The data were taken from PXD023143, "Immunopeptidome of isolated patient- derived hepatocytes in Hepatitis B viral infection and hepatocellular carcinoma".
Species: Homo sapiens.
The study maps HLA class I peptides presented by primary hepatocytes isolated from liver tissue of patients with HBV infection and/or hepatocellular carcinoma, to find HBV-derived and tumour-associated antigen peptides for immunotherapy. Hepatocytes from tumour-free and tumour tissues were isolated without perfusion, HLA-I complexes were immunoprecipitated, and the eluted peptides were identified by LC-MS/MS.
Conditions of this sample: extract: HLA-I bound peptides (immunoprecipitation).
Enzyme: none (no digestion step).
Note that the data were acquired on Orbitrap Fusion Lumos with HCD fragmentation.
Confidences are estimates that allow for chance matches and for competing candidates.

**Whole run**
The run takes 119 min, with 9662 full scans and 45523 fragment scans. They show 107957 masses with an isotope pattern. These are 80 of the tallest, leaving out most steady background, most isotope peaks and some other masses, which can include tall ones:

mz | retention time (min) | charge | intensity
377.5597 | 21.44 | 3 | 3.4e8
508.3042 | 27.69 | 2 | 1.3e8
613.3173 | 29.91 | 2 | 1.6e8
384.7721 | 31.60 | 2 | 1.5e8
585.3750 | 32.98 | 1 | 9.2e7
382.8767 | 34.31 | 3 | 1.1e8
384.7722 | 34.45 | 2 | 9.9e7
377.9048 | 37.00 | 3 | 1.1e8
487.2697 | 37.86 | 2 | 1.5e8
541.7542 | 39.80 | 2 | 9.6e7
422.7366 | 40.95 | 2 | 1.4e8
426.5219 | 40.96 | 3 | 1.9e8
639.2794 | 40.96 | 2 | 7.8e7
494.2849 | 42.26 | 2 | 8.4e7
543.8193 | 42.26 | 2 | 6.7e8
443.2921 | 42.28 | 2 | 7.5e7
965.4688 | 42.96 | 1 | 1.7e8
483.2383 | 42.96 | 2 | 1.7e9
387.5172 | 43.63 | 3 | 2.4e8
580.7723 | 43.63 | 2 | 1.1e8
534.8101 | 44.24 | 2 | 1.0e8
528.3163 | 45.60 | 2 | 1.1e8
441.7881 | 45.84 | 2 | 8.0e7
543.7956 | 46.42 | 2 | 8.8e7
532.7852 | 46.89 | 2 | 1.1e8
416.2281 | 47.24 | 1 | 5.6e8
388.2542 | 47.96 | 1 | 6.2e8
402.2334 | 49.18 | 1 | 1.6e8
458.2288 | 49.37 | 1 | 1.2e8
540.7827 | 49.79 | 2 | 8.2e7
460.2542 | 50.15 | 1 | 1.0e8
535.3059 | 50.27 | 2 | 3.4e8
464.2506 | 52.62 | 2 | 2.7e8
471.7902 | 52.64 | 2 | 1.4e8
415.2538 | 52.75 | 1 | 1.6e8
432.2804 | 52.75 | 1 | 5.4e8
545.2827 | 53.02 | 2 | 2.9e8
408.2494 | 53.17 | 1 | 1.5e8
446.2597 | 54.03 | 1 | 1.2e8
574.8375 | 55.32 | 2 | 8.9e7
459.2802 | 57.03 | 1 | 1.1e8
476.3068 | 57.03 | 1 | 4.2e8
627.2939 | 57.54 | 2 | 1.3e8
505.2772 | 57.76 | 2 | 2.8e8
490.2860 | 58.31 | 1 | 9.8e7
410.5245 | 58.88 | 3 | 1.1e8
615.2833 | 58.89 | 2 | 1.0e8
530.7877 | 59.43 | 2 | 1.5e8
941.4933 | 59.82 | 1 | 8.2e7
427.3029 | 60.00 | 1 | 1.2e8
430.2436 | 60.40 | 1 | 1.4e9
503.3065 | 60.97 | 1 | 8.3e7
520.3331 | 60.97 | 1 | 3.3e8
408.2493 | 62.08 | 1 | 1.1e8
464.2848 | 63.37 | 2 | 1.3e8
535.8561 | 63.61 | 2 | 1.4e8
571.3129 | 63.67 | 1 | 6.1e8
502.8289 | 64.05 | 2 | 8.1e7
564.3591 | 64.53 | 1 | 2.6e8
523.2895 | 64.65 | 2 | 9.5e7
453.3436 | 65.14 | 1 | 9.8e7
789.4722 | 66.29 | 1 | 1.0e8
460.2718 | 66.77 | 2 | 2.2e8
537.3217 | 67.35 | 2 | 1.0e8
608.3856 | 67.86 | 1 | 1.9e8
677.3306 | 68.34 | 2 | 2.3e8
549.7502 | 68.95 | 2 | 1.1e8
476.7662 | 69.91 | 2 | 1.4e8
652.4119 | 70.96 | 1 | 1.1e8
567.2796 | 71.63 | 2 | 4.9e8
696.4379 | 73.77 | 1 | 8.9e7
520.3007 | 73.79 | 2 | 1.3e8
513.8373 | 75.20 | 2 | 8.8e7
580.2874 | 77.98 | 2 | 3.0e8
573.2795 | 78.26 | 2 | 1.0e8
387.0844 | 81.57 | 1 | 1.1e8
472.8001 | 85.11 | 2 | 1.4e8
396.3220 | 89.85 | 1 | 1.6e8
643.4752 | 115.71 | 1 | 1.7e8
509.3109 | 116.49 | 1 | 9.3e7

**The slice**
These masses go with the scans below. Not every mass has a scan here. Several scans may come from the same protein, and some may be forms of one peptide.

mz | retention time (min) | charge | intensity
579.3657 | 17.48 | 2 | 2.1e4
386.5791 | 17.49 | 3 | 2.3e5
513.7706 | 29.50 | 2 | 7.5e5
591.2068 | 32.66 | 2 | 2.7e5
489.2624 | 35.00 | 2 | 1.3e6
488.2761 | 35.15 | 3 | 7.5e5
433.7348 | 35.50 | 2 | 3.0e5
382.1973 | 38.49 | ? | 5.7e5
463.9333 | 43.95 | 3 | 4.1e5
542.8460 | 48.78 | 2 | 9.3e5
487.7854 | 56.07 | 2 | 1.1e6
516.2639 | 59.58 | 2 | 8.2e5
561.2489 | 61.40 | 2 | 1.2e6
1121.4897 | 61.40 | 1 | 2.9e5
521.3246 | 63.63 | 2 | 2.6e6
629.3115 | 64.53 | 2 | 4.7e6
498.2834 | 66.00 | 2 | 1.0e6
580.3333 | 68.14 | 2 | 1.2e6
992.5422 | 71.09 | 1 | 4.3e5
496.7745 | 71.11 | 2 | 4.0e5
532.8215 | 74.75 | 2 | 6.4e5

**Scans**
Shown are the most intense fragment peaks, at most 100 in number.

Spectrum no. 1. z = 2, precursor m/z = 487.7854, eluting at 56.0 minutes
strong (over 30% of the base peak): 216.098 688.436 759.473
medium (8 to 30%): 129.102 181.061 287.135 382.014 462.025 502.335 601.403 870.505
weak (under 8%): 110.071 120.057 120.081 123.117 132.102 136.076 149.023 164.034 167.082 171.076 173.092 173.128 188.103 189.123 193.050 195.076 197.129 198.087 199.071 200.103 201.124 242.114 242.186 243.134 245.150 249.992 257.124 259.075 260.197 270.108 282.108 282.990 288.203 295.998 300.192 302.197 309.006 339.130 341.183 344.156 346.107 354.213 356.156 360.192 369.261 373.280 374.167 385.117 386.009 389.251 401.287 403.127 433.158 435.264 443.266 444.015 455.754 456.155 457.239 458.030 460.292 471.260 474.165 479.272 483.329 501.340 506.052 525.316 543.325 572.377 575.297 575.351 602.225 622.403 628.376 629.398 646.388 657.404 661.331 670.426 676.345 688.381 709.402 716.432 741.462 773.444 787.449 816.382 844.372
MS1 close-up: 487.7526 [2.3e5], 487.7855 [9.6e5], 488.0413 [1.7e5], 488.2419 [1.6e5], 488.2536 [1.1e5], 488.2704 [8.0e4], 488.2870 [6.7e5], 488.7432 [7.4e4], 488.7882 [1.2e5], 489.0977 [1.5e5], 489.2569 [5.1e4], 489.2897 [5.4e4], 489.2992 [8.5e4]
Peak assignments: y(1) = 132.102; y(2) = 288.203; y(3) = 401.287; y(4) = 502.335; y(5) = 601.403; y(6) = 688.436; y(7) = 759.473; b(2) = 216.098; b(3) = 287.135; b(4) = 374.167; y(6)-H2O = 670.426; y(7)-H2O = 741.462; y(8)-NH3 = 870.505; y(8)-H2O(2+) = 435.264; b(2)-H2O = 198.087; b(2)-NH3 = 199.071; b(3)-NH3 = 270.108; b(4)-H2O = 356.156; a(2) = 188.103; precursor-NH3(2+) = 479.272; internal VT-CO = 173.128; internal QA = 200.103; internal VT = 201.124
Proposed peptide: SQASVTIRI (very strong, 99%)

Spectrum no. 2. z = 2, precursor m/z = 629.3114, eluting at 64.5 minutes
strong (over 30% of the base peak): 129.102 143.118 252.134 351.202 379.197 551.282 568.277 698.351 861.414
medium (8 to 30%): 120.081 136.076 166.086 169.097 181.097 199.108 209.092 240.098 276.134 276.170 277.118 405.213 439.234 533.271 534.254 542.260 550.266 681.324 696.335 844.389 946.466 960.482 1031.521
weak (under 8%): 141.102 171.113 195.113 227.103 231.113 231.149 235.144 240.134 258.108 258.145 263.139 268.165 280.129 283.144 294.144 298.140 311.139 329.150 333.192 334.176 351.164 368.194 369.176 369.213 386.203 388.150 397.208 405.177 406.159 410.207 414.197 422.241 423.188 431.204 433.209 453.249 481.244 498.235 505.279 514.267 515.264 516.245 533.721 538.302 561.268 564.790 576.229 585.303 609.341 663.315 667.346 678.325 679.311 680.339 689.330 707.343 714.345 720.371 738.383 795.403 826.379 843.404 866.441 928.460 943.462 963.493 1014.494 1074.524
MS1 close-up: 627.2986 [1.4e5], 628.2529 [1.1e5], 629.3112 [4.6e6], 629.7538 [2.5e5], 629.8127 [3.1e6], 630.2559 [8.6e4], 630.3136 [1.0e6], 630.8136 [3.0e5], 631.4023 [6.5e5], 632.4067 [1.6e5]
Peak assignments: y(1) = 166.086; y(2) = 294.144; y(3) = 423.188; y(4) = 551.282; y(5) = 698.351; y(6) = 861.414; y(7) = 960.482; y(8) = 1031.521; y(9)(2+) = 564.790; b(2) = 227.103; b(3) = 298.140; b(4) = 397.208; b(6) = 707.343; y(2)-H2O = 276.134; y(2)-NH3 = 277.118; y(3)-H2O = 405.177; y(3)-NH3 = 406.159; y(4)-H2O = 533.271; y(4)-NH3 = 534.254; y(5)-H2O = 680.339; y(5)-NH3 = 681.324; y(6)-H2O = 843.404; y(6)-NH3 = 844.389; y(7)-NH3 = 943.462; y(8)-NH3 = 1014.494; b(2)-H2O = 209.092; b(3)-H2O = 280.129; b(4)-H2O = 379.197; b(5)-H2O = 542.260; b(6)-H2O = 689.330; b(8)-H2O = 946.466; b(9)-H2O = 1074.524; a(2) = 199.108; a(4) = 369.213; internal PA-CO = 141.102; internal AV-CO = 143.118; internal PA = 169.097; internal AV = 171.113; internal VY-CO = 235.144; internal EQ-H2O = 240.098; internal KE-H2O = 240.134; internal EQ = 258.108; internal KE = 258.145; internal VY = 263.139; internal PAV = 268.165; internal FK = 276.170; internal YF-CO = 283.144; internal YF = 311.139; internal AVY = 334.176; internal KEQ-H2O = 368.194; internal KEQ = 386.203; internal FKE = 405.213; internal VYF = 410.207; internal YFK = 439.234; internal AVYF = 481.244; internal VYFK = 538.302; internal YFKE = 568.277; immonium F = 120.081; immonium Y = 136.076
Proposed peptide: EPAVYFKEQF (very strong, 99%)

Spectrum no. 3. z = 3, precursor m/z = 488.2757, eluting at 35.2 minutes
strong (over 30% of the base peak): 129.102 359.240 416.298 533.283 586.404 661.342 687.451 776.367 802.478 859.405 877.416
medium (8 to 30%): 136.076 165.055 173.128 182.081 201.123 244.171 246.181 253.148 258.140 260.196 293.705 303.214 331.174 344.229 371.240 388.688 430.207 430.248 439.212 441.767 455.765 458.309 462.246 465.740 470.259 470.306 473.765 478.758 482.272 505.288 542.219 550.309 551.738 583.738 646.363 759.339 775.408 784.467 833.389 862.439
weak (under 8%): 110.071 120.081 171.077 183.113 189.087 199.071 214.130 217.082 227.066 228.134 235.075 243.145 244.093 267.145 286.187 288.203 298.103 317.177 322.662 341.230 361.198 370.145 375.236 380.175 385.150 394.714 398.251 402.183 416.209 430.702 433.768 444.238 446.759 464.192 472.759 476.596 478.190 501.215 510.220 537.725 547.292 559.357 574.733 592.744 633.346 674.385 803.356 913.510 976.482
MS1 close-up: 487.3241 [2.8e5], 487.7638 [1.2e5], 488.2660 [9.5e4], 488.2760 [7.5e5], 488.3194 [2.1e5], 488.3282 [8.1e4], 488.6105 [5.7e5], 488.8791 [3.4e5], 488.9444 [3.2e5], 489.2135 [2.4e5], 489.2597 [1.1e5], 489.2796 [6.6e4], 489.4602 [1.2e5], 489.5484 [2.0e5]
Peak assignments: y(2) = 303.214; y(3) = 416.298; y(4)(2+) = 244.171; y(5) = 586.404; y(5)(2+) = 293.705; y(6) = 687.451; y(6)(2+) = 344.229; y(7) = 802.478; b(2) = 214.130; b(3) = 361.198; b(4) = 462.246; b(5) = 533.283; b(5)(2+) = 267.145; b(6) = 661.342; b(6)(2+) = 331.174; b(7) = 776.367; b(7)(2+) = 388.688; b(8) = 877.416; b(8)(2+) = 439.212; b(9) = 976.482; y(1)-H2O = 129.102; y(2)-NH3 = 286.187; y(4)-NH3 = 470.306; y(7)-H2O = 784.467; y(8)-NH3 = 913.510; b(4)-H2O = 444.238; b(5)-H2O(2+) = 258.140; b(6)-NH3(2+) = 322.662; b(7)-NH3 = 759.339; b(7)-NH3(2+) = 380.175; b(8)-H2O = 859.405; b(8)-H2O(2+) = 430.207; b(8)-NH3(2+) = 430.702; a(5) = 505.288; a(6) = 633.346; precursor-H2O(3+) = 482.272; internal TV-CO = 173.128; internal TV-H2O = 183.113; internal DT-CO = 189.087; internal DT-H2O = 199.071; internal TV = 201.123; internal DT = 217.082; internal QD = 244.093; internal AIR = 341.230; immonium F = 120.081
Proposed peptide: GRFTAQDTVAIRK (very strong, 99%)

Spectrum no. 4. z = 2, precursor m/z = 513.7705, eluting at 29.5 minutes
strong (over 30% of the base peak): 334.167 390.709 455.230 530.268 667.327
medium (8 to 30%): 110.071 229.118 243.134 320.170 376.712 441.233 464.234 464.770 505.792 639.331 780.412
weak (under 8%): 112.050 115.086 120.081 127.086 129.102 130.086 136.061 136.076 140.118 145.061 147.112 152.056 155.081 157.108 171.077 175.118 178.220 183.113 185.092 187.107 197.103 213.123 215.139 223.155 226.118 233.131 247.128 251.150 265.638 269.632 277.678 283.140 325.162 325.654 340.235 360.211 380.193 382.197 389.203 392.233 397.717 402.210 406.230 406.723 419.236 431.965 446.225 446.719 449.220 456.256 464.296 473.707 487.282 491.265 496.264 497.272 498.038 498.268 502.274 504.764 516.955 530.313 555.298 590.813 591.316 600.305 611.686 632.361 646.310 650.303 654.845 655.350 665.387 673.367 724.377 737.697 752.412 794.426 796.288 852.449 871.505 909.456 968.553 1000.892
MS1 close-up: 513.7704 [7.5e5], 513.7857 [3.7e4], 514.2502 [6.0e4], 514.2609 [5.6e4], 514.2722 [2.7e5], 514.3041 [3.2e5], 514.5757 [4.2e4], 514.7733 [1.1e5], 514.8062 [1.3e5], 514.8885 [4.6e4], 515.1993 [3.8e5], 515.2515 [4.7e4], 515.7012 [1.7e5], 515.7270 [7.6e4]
Peak assignments: y(2) = 247.128; y(3) = 360.211; y(4) = 497.272; b(4) = 402.210; b(5) = 530.268; b(5)(2+) = 265.638; b(6) = 667.327; b(6)(2+) = 334.167; b(7) = 780.412; b(7)(2+) = 390.709; b(8) = 909.456; b(8)(2+) = 455.230; y(2)-H2O = 229.118; b(6)-NH3 = 650.303; b(6)-H2O(2+) = 325.162; b(6)-NH3(2+) = 325.654; b(7)-NH3(2+) = 382.197; b(8)-H2O(2+) = 446.225; b(8)-NH3(2+) = 446.719; a(5) = 502.274; a(6) = 639.331; a(7) = 752.412; precursor-H2O(2+) = 504.764; internal LE-CO = 215.139; internal HL-CO = 223.155; internal LE = 243.134; internal HL = 251.150; internal HLE = 380.193; immonium H = 110.071
Proposed peptide: RSSAQHLEV (strong, 95%)

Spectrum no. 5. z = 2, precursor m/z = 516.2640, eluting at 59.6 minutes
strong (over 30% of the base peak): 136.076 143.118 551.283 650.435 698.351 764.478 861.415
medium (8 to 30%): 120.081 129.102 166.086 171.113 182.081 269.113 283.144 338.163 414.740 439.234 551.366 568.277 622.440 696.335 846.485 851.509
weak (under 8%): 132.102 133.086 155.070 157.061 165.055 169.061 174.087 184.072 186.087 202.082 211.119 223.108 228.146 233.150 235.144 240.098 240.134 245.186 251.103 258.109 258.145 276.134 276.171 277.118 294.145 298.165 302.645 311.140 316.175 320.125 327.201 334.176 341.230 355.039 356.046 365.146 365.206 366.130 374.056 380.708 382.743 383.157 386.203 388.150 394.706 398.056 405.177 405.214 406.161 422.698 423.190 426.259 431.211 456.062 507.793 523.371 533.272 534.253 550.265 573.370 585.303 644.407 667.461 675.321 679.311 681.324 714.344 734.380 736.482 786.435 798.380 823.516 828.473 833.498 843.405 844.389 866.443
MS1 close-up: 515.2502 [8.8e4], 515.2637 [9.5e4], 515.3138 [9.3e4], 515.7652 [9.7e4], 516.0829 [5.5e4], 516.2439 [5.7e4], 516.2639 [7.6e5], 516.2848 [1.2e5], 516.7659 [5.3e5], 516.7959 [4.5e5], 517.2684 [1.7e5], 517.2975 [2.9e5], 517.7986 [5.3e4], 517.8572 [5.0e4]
Relative to scan 2, this peptide measures about 226.09 Da lighter. The peaks in common include that scan's y(1), y(2), y(3), y(4), y(5) and y(6). Shifted by that mass: scan 2's b(4) to 171.113 (b(2) here).
Peak assignments: y(1) = 166.086; y(2) = 294.145; y(3) = 423.190; y(4) = 551.283; y(5) = 698.351; y(6) = 861.415; y(6)(2+) = 431.211; b(2) = 171.113; b(3) = 334.176; b(7) = 866.443; y(2)-H2O = 276.134; y(2)-NH3 = 277.118; y(3)-H2O = 405.177; y(3)-NH3 = 406.161; y(4)-H2O = 533.272; y(4)-NH3 = 534.253; y(5)-NH3 = 681.324; y(6)-H2O = 843.405; y(6)-NH3 = 844.389; y(6)-NH3(2+) = 422.698; a(2) = 143.118; internal EQ-H2O = 240.098; internal KE-H2O = 240.134; internal EQ = 258.109; internal KE = 258.145; internal FK = 276.171; internal YF-CO = 283.144; internal YF = 311.140; internal KEQ = 386.203; internal FKE = 405.214; internal YFK = 439.234; internal YFKE = 568.277; immonium F = 120.081; immonium Y = 136.076
Proposed peptide: AVYFKEQF (very strong, 99%)
Apparently also in the isolation window: ARLPLVNSY (2+, m/z 516.80): y(1) = 182.081; b(2) = 228.146; y(2) = 269.113; b(3) = 341.230; y(3) = 383.157; b(5) = 551.366; b(6) = 650.435; b(7) = 764.478; b(8) = 851.509

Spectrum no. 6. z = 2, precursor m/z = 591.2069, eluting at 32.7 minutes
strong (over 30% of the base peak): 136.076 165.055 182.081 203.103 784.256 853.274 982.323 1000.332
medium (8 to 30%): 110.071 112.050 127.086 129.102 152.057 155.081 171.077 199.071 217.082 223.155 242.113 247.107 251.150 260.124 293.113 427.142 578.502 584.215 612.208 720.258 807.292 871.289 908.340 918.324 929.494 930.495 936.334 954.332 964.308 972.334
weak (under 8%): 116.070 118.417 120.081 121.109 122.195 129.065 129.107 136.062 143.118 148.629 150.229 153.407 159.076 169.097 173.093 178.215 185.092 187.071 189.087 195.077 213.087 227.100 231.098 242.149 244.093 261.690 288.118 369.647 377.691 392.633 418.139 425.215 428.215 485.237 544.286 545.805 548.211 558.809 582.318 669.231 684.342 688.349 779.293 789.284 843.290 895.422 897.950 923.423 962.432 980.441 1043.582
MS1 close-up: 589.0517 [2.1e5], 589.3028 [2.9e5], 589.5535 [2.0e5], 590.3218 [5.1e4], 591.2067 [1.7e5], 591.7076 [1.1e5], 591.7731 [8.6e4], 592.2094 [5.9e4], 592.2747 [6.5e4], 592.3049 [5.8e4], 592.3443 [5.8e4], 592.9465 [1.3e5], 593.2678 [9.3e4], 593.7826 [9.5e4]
Peak assignments: y(1) = 182.081; b(2) = 213.087; b(5) = 612.208; b(6) = 669.231; b(7) = 784.256; b(7)(2+) = 392.633; b(8) = 871.289; b(9) = 1000.332; y(2)-H2O = 293.113; b(2)-H2O = 195.077; b(5)-CH4SO = 548.211; b(7)-CH4SO = 720.258; b(8)-CH4SO = 807.292; b(8)-H2O = 853.274; b(8)-H2O(2+) = 427.142; b(9)-CH4SO = 936.334; b(9)-H2O = 982.323; a(2) = 185.092; a(5) = 584.215; a(8) = 843.290; a(9) = 972.334; internal TD-CO = 189.087; internal TD-H2O = 199.071; internal TD = 217.082; immonium H = 110.071; immonium Y = 136.076
Proposed peptide: [-17.0265]-QTDM[+15.9949]HGDSEY (very strong, 99%)

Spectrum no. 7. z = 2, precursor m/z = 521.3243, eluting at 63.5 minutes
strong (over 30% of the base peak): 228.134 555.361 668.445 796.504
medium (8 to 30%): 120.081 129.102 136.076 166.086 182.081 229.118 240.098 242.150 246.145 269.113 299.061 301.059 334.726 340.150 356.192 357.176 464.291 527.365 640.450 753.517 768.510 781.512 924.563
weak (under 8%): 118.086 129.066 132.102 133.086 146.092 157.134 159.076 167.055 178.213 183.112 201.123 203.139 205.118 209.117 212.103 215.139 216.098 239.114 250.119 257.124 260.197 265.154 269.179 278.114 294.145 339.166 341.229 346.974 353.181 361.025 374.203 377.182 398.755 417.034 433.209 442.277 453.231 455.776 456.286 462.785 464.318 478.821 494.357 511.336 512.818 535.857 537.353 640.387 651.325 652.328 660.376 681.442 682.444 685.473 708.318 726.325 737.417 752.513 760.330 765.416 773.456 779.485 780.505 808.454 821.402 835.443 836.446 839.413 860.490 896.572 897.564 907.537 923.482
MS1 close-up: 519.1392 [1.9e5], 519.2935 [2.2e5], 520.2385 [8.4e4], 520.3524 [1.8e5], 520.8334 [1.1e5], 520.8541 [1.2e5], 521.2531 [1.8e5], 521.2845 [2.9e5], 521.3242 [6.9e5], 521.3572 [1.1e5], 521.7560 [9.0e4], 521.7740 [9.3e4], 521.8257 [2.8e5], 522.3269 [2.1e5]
Peak assignments: y(1) = 118.086; y(2) = 246.145; y(3) = 374.203; b(3) = 341.229; b(4) = 442.277; b(5) = 555.361; b(6) = 668.445; b(6)(2+) = 334.726; b(7) = 796.504; b(7)(2+) = 398.755; b(8) = 924.563; b(8)(2+) = 462.785; y(2)-H2O = 228.134; y(2)-NH3 = 229.118; y(3)-H2O = 356.192; y(3)-NH3 = 357.176; b(5)-H2O = 537.353; b(5)-H2O(2+) = 269.179; b(8)-NH3 = 907.537; a(5) = 527.365; a(6) = 640.450; a(7) = 768.510; a(8) = 896.572; internal TL = 215.139; internal LQ = 242.150; internal QQ = 257.124
Proposed peptide: RIATLLQQV (very strong, 99%)

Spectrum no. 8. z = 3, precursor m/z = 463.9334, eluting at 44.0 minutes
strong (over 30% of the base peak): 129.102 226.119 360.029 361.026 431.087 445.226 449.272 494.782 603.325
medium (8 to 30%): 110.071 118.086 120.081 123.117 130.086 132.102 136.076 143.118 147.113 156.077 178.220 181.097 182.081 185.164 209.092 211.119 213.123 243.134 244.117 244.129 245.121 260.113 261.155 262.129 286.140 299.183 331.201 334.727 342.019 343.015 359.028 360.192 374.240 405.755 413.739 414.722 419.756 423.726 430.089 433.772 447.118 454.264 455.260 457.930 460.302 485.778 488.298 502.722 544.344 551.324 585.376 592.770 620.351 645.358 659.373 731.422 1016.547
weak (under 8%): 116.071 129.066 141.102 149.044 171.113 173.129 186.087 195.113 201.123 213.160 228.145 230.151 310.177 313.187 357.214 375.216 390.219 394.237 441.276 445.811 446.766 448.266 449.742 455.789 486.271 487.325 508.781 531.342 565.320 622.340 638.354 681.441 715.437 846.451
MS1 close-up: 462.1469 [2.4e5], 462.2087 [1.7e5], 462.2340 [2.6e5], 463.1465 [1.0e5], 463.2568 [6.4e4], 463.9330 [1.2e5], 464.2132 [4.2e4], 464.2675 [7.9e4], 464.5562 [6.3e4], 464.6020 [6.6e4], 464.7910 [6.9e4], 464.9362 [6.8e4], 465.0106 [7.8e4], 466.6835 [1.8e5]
Peak assignments: y(1) = 147.113; y(2) = 261.155; y(3) = 374.240; y(4) = 487.325; y(5) = 544.344; y(6) = 659.373; y(7)(2+) = 394.237; b(2) = 228.145; b(3) = 375.216; b(4) = 488.298; b(5) = 603.325; b(6) = 731.422; b(7) = 846.451; b(7)(2+) = 423.726; b(9) = 1016.547; b(9)(2+) = 508.781; b(10)(2+) = 565.320; b(11)(2+) = 622.340; y(1)-H2O = 129.102; y(1)-NH3 = 130.086; y(2)-NH3 = 244.129; y(3)-NH3 = 357.214; b(2)-NH3 = 211.119; b(7)-H2O(2+) = 414.722; a(4) = 460.302; precursor-H2O(3+) = 457.930; internal DGL = 286.140; immonium F = 120.081
Proposed peptide: ARFLDKDGLINK (very strong, 99%)

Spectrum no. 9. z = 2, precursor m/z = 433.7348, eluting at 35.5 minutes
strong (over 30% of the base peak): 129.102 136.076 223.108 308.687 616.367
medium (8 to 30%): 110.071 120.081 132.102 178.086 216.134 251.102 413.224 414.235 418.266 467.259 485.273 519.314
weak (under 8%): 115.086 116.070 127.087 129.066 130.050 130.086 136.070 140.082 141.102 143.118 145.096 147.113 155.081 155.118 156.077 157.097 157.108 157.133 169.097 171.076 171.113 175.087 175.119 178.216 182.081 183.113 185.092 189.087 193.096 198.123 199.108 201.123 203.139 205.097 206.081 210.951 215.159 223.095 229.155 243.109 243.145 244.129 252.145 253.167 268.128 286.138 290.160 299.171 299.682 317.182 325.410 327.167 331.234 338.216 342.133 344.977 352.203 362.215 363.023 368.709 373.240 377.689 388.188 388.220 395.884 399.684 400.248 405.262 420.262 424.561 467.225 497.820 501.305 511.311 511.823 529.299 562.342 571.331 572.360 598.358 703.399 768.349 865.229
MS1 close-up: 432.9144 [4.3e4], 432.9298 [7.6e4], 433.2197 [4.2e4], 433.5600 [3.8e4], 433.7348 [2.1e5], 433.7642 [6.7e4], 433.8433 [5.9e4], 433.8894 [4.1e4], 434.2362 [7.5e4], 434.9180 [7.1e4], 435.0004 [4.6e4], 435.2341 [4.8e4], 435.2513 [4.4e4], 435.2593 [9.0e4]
Peak assignments: y(1) = 132.102; y(2) = 203.139; y(3) = 331.234; y(4) = 418.266; y(5) = 519.314; y(6) = 616.367; y(6)(2+) = 308.687; y(7) = 703.399; y(7)(2+) = 352.203; b(2) = 251.102; y(4)-NH3(2+) = 201.123; y(5)-H2O = 501.305; y(6)-H2O = 598.358; y(6)-H2O(2+) = 299.682; a(2) = 223.108; internal SP-CO = 157.097; internal TS-H2O = 171.076; internal PT-CO = 171.113; internal SP = 185.092; internal TS = 189.087; internal SK-H2O = 198.123; internal PT = 199.108; internal SK = 216.134; internal SPT-H2O = 268.128; internal SPT = 286.138; internal TSK-H2O = 299.171; internal TSK = 317.182; internal TSKA = 388.220; internal PTSK = 414.235; internal PTSKA = 485.273; immonium Y = 136.076
Proposed peptide: YSPTSKAL (very strong, 98%)

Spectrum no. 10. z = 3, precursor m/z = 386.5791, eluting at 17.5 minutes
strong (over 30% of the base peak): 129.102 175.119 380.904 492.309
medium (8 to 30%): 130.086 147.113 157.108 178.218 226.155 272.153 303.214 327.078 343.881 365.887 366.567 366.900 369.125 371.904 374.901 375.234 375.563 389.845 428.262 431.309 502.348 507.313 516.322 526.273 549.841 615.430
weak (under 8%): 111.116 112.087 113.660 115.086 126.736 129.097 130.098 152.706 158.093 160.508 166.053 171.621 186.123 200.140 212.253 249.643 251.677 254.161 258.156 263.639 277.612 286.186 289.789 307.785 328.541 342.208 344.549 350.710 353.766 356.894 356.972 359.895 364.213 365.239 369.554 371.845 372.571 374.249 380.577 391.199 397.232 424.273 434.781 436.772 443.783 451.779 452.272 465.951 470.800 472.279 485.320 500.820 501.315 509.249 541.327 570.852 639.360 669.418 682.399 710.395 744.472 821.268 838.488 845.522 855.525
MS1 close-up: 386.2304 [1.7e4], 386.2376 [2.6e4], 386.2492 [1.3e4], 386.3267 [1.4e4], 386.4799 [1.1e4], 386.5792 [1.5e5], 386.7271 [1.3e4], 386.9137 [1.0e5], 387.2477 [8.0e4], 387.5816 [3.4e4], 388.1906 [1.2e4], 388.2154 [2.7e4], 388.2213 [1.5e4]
Peak assignments: y(1) = 175.119; y(2) = 303.214; y(3) = 431.309; y(4) = 502.348; y(4)(2+) = 251.677; y(5) = 615.430; y(6) = 744.472; y(7) = 845.522; y(8)(2+) = 501.315; b(2)(2+) = 157.108; b(4)(2+) = 272.153; b(6)(2+) = 364.213; b(7)(2+) = 428.262; b(8)(2+) = 492.309; y(1)-NH3 = 158.093; y(2)-NH3 = 286.186; y(4)-NH3 = 485.320; b(3)-NH3 = 397.232; b(4)-NH3 = 526.273; b(4)-NH3(2+) = 263.639; b(5)-NH3 = 639.360; b(6)-NH3 = 710.395; b(7)-NH3 = 838.488; precursor-H2O(3+) = 380.577; precursor-NH3(3+) = 380.904; internal AK = 200.140; internal RT = 258.156; immonium R-NH3 = 112.087
Proposed peptide: RRTELAKKR (very strong, 99%)

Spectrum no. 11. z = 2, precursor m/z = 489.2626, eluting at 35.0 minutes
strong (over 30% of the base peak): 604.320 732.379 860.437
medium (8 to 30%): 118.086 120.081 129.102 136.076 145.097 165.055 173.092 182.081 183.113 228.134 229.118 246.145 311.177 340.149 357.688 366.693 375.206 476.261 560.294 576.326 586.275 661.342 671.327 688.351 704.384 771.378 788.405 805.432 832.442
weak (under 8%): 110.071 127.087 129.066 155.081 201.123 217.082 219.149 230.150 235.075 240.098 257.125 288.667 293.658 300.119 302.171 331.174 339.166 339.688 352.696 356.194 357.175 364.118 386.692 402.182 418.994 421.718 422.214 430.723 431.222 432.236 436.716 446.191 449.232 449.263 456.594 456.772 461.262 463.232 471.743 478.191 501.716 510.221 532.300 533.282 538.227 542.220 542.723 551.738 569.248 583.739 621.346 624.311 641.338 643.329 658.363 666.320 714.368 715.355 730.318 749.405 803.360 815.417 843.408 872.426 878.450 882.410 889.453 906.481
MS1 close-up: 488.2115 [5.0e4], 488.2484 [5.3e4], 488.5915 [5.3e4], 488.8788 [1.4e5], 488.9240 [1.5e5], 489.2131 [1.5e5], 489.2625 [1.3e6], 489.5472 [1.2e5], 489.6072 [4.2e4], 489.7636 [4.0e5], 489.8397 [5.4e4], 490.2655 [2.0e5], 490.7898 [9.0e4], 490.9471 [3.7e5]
Peak assignments: y(1) = 118.086; y(2) = 246.145; y(6) = 658.363; y(7) = 805.432; y(8) = 906.481; b(2) = 173.092; b(4) = 476.261; b(5) = 533.282; b(6) = 604.320; b(7) = 732.379; b(7)(2+) = 366.693; b(8) = 860.437; b(8)(2+) = 430.723; y(2)-H2O = 228.134; y(2)-NH3 = 229.118; y(3)-H2O = 356.194; y(3)-NH3 = 357.175; y(6)-NH3 = 641.338; y(7)-NH3 = 788.405; y(8)-NH3 = 889.453; b(2)-H2O = 155.081; b(6)-H2O(2+) = 293.658; b(7)-H2O = 714.368; b(7)-NH3 = 715.355; b(7)-H2O(2+) = 357.688; b(8)-NH3 = 843.408; b(8)-H2O(2+) = 421.718; b(8)-NH3(2+) = 422.214; a(2) = 145.097; a(6) = 576.326; a(7) = 704.384; a(8) = 832.442; internal GA = 129.066; internal QQ = 257.125; internal FRGA = 432.236; immonium F = 120.081; b(8)(2+) M+1 = 431.222
Proposed peptide: ATFRGAQQV (very strong, 99%)

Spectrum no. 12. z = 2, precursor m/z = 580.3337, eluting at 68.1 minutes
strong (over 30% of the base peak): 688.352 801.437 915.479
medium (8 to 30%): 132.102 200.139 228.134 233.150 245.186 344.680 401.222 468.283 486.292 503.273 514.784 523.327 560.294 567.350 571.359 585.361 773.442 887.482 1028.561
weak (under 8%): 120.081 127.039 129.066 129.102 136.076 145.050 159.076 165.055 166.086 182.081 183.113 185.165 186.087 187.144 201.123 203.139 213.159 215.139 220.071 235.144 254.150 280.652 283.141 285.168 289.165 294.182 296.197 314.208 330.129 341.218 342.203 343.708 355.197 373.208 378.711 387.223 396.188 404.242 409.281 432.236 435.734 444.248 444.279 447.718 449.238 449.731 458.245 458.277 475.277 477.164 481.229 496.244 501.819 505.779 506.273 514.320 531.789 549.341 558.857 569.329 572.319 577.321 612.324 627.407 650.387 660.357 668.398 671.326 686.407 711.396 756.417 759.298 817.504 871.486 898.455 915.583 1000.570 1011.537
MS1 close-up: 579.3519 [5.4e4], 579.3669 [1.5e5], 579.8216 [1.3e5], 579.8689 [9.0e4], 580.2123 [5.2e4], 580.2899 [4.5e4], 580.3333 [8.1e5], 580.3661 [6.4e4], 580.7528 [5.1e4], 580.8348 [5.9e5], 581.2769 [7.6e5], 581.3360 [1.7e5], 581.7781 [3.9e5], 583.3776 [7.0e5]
Peak assignments: y(1) = 132.102; y(2) = 245.186; b(2) = 285.168; b(3) = 432.236; b(4) = 503.273; b(5) = 560.294; b(5)(2+) = 280.652; b(6) = 688.352; b(6)(2+) = 344.680; b(7) = 801.437; b(7)(2+) = 401.222; b(8) = 915.479; b(8)(2+) = 458.245; b(9) = 1028.561; b(9)(2+) = 514.784; y(3)-H2O = 341.218; y(3)-NH3 = 342.203; b(6)-NH3 = 671.326; b(8)-NH3 = 898.455; b(8)-H2O(2+) = 449.238; b(8)-NH3(2+) = 449.731; b(9)-NH3 = 1011.537; b(9)-H2O(2+) = 505.779; b(9)-NH3(2+) = 506.273; a(3) = 404.242; a(4) = 475.277; a(6) = 660.357; a(7) = 773.442; a(8) = 887.482; a(9) = 1000.570; internal AG = 129.066; internal GQ = 186.087; internal IN-CO = 200.139; internal IN = 228.134; immonium F = 120.081
Proposed peptide: RQFAGQINLL (very strong, 99%)

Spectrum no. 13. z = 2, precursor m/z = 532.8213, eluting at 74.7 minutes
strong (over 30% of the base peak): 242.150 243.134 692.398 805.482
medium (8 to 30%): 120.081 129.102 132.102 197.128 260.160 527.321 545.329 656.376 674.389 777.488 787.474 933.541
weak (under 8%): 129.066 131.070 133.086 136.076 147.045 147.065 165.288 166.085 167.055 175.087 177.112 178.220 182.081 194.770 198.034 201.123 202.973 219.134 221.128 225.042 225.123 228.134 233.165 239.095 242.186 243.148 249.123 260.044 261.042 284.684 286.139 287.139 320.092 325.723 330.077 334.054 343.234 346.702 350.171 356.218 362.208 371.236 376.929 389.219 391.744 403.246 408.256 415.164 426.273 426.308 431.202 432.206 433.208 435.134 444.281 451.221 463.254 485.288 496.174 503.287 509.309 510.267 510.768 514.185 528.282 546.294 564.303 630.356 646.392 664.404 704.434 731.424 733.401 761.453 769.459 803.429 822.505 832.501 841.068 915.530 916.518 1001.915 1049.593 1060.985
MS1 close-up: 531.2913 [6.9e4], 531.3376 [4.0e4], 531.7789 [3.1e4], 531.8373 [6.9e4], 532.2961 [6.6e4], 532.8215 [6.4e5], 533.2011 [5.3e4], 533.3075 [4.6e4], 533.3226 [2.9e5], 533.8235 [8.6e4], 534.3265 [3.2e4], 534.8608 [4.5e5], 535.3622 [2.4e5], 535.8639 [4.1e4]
Peak assignments: y(1) = 132.102; y(2) = 260.160; b(2) = 242.186; b(3) = 343.234; b(4) = 444.281; b(5) = 545.329; b(6) = 692.398; b(6)(2+) = 346.702; b(7) = 805.482; b(7)(2+) = 403.246; b(8) = 933.541; y(2)-H2O = 242.150; y(2)-NH3 = 243.134; y(3)-NH3 = 356.218; y(4)-NH3 = 503.287; b(4)-H2O = 426.273; b(5)-H2O = 527.321; b(6)-H2O = 674.389; b(7)-H2O = 787.474; b(8)-H2O = 915.530; b(8)-NH3 = 916.518; a(6) = 664.404; a(7) = 777.488; internal TF-CO = 221.128; internal TF = 249.123; internal TTF = 350.171; internal TFL = 362.208; internal FLQ = 389.219; internal TTTF = 451.221; internal TTFL = 463.254; immonium F = 120.081
Proposed peptide: KLTTTFLQI (very strong, 99%)

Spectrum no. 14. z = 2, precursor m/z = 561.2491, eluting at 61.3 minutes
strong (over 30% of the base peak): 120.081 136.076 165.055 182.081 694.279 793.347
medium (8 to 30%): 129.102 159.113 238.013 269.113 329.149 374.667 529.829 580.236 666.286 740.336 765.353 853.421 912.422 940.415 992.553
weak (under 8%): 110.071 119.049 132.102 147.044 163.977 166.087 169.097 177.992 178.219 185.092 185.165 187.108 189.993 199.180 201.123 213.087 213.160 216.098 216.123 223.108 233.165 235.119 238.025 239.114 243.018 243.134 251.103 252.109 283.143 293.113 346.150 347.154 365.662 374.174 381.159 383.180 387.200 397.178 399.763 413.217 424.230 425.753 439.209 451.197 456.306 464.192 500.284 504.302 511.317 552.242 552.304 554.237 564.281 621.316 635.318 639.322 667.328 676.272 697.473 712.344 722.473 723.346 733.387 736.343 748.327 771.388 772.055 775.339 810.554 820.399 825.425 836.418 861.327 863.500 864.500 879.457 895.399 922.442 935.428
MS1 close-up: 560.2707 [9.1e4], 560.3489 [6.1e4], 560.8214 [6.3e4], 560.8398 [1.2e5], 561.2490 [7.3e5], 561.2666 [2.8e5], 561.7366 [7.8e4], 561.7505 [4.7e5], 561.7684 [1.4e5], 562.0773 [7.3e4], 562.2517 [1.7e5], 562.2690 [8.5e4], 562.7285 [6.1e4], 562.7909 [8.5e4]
Peak assignments: y(1) = 182.081; y(2) = 329.149; b(2) = 213.087; b(5) = 580.236; b(6) = 694.279; b(7) = 793.347; b(7)(2+) = 397.178; b(8) = 940.415; b(6)-H2O = 676.272; b(7)-H2O = 775.339; a(2) = 185.092; a(6) = 666.286; a(7) = 765.353; a(8) = 912.422; precursor-H2O(2+) = 552.242; internal TH = 239.114; internal HN = 252.109; immonium H = 110.071; immonium F = 120.081; immonium Y = 136.076
Proposed peptide: [-17.0265]-QTETHNVFY (very strong, 99%)
Apparently also in the isolation window: SVDPHGFISY (2+, m/z 561.27): b(2) = 187.108; y(2) = 269.113; y(6) = 723.346; b(7) = 740.336; y(7) = 820.399; b(8) = 853.421; y(8) = 935.428

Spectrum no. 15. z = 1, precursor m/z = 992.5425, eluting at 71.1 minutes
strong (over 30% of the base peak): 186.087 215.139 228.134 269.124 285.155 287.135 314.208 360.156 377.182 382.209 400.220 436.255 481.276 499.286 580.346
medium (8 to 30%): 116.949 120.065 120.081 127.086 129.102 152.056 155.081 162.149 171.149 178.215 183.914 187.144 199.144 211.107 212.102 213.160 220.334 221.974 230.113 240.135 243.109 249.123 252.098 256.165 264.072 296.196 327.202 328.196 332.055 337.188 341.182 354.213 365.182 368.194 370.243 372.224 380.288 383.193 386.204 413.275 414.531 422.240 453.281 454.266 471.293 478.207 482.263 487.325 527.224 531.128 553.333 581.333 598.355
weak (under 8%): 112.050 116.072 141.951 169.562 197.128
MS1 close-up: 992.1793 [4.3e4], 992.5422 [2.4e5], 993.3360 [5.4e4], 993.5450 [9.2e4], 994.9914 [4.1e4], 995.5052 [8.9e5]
Peak assignments: y(1) = 120.065; b(2) = 186.087; b(3) = 287.135; b(4) = 400.220; b(5) = 499.286; b(6) = 598.355; y(2)-H2O = 249.123; y(3)-H2O = 377.182; b(4)-H2O = 382.209; b(4)-NH3 = 383.193; b(5)-H2O = 481.276; b(5)-NH3 = 482.263; b(6)-H2O = 580.346; b(6)-NH3 = 581.333; a(4) = 372.224; a(5) = 471.293; internal TLV-H2O = 296.196; internal TLV = 314.208; internal VVQ = 327.202; internal TLVV = 413.275; immonium F = 120.081
Proposed peptide: GQTLVVQFT (strong, 95%)

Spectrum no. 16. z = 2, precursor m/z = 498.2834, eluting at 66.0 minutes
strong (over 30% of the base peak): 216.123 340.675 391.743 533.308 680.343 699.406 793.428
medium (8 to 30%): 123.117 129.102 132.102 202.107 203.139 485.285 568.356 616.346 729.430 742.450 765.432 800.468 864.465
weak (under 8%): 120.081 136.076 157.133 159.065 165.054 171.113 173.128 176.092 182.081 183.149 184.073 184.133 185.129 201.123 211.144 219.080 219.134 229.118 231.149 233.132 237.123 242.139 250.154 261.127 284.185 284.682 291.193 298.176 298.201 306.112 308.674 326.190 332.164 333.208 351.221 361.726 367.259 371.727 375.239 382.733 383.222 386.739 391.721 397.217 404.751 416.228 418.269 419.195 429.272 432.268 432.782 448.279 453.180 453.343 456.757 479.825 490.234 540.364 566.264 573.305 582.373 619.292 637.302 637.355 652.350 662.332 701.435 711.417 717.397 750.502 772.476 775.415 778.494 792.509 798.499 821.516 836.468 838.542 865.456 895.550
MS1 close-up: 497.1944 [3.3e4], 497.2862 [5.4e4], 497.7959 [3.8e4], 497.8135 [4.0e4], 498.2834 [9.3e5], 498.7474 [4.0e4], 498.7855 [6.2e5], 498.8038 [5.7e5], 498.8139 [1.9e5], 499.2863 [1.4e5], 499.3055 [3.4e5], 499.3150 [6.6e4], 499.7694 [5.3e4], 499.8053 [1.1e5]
Peak assignments: y(1) = 132.102; y(2) = 203.139; b(3) = 375.239; b(5) = 533.308; b(6) = 680.343; b(6)(2+) = 340.675; b(7) = 793.428; b(7)(2+) = 397.217; b(8) = 864.465; y(2)-H2O = 185.129; b(2)-NH3 = 211.144; b(6)-CH4SO = 616.346; b(6)-H2O = 662.332; b(6)-NH3(2+) = 332.164; b(7)-CH4SO = 729.430; b(7)-H2O = 775.415; b(8)-CH4SO = 800.468; a(6) = 652.350; a(7) = 765.432; a(8) = 836.468; internal SAM[+15.9949] = 306.112; internal SAM[+15.9949]L = 419.195; internal FSAM[+15.9949] = 453.180; immonium F = 120.081
Proposed peptide: KVFSAM[+15.9949]LAI (very strong, 99%)

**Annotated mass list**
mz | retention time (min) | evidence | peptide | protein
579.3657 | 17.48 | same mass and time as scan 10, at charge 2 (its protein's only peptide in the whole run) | RRTELAKKR | LUC7L (rests on one peptide)
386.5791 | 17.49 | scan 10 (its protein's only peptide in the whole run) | RRTELAKKR | LUC7L (rests on one peptide)
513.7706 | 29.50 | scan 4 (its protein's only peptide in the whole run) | RSSAQHLEV | YAF2 (rests on one peptide)
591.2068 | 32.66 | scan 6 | [-17.0265]-QTDM[+15.9949]HGDSEY | CALR
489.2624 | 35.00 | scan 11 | ATFRGAQQV | NCEH1
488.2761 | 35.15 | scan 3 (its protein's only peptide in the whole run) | GRFTAQDTVAIRK | GIMAP5 (rests on one peptide)
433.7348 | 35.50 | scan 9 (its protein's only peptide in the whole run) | YSPTSKAL | TBC1D14 (rests on one peptide)
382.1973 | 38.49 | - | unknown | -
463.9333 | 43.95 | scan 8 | ARFLDKDGLINK | CYP1B1
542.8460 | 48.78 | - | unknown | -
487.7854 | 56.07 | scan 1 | SQASVTIRI | VWA8
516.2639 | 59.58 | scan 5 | AVYFKEQF | CALR
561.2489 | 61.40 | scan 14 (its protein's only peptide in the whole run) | [-17.0265]-QTETHNVFY | IL13RA1 (rests on one peptide)
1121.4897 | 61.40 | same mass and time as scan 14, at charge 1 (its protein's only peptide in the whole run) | [-17.0265]-QTETHNVFY | IL13RA1 (rests on one peptide)
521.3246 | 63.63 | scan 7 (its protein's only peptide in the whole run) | RIATLLQQV | TRMT12 (rests on one peptide)
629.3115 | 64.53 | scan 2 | EPAVYFKEQF | CALR
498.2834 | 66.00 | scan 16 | KVFSAM[+15.9949]LAI | UTP6
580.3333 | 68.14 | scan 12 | RQFAGQINLL | STARD8
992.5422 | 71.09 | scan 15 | GQTLVVQFT | CALR
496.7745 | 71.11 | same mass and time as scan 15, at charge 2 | GQTLVVQFT | CALR
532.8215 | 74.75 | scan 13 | KLTTTFLQI | STARD8

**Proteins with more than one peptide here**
- Scans 2, 5, 6 and 15: 4 peptides of Calreticulin (CALR, P27797). These scans cover residues 18-27, 88-96 and 119-128 of its 417 residues.
- Scans 12 and 13: 2 peptides of StAR-related lipid transfer protein 8 (STARD8, Q92502). These scans cover residues 516-525 and 659-667 of its 1023 residues.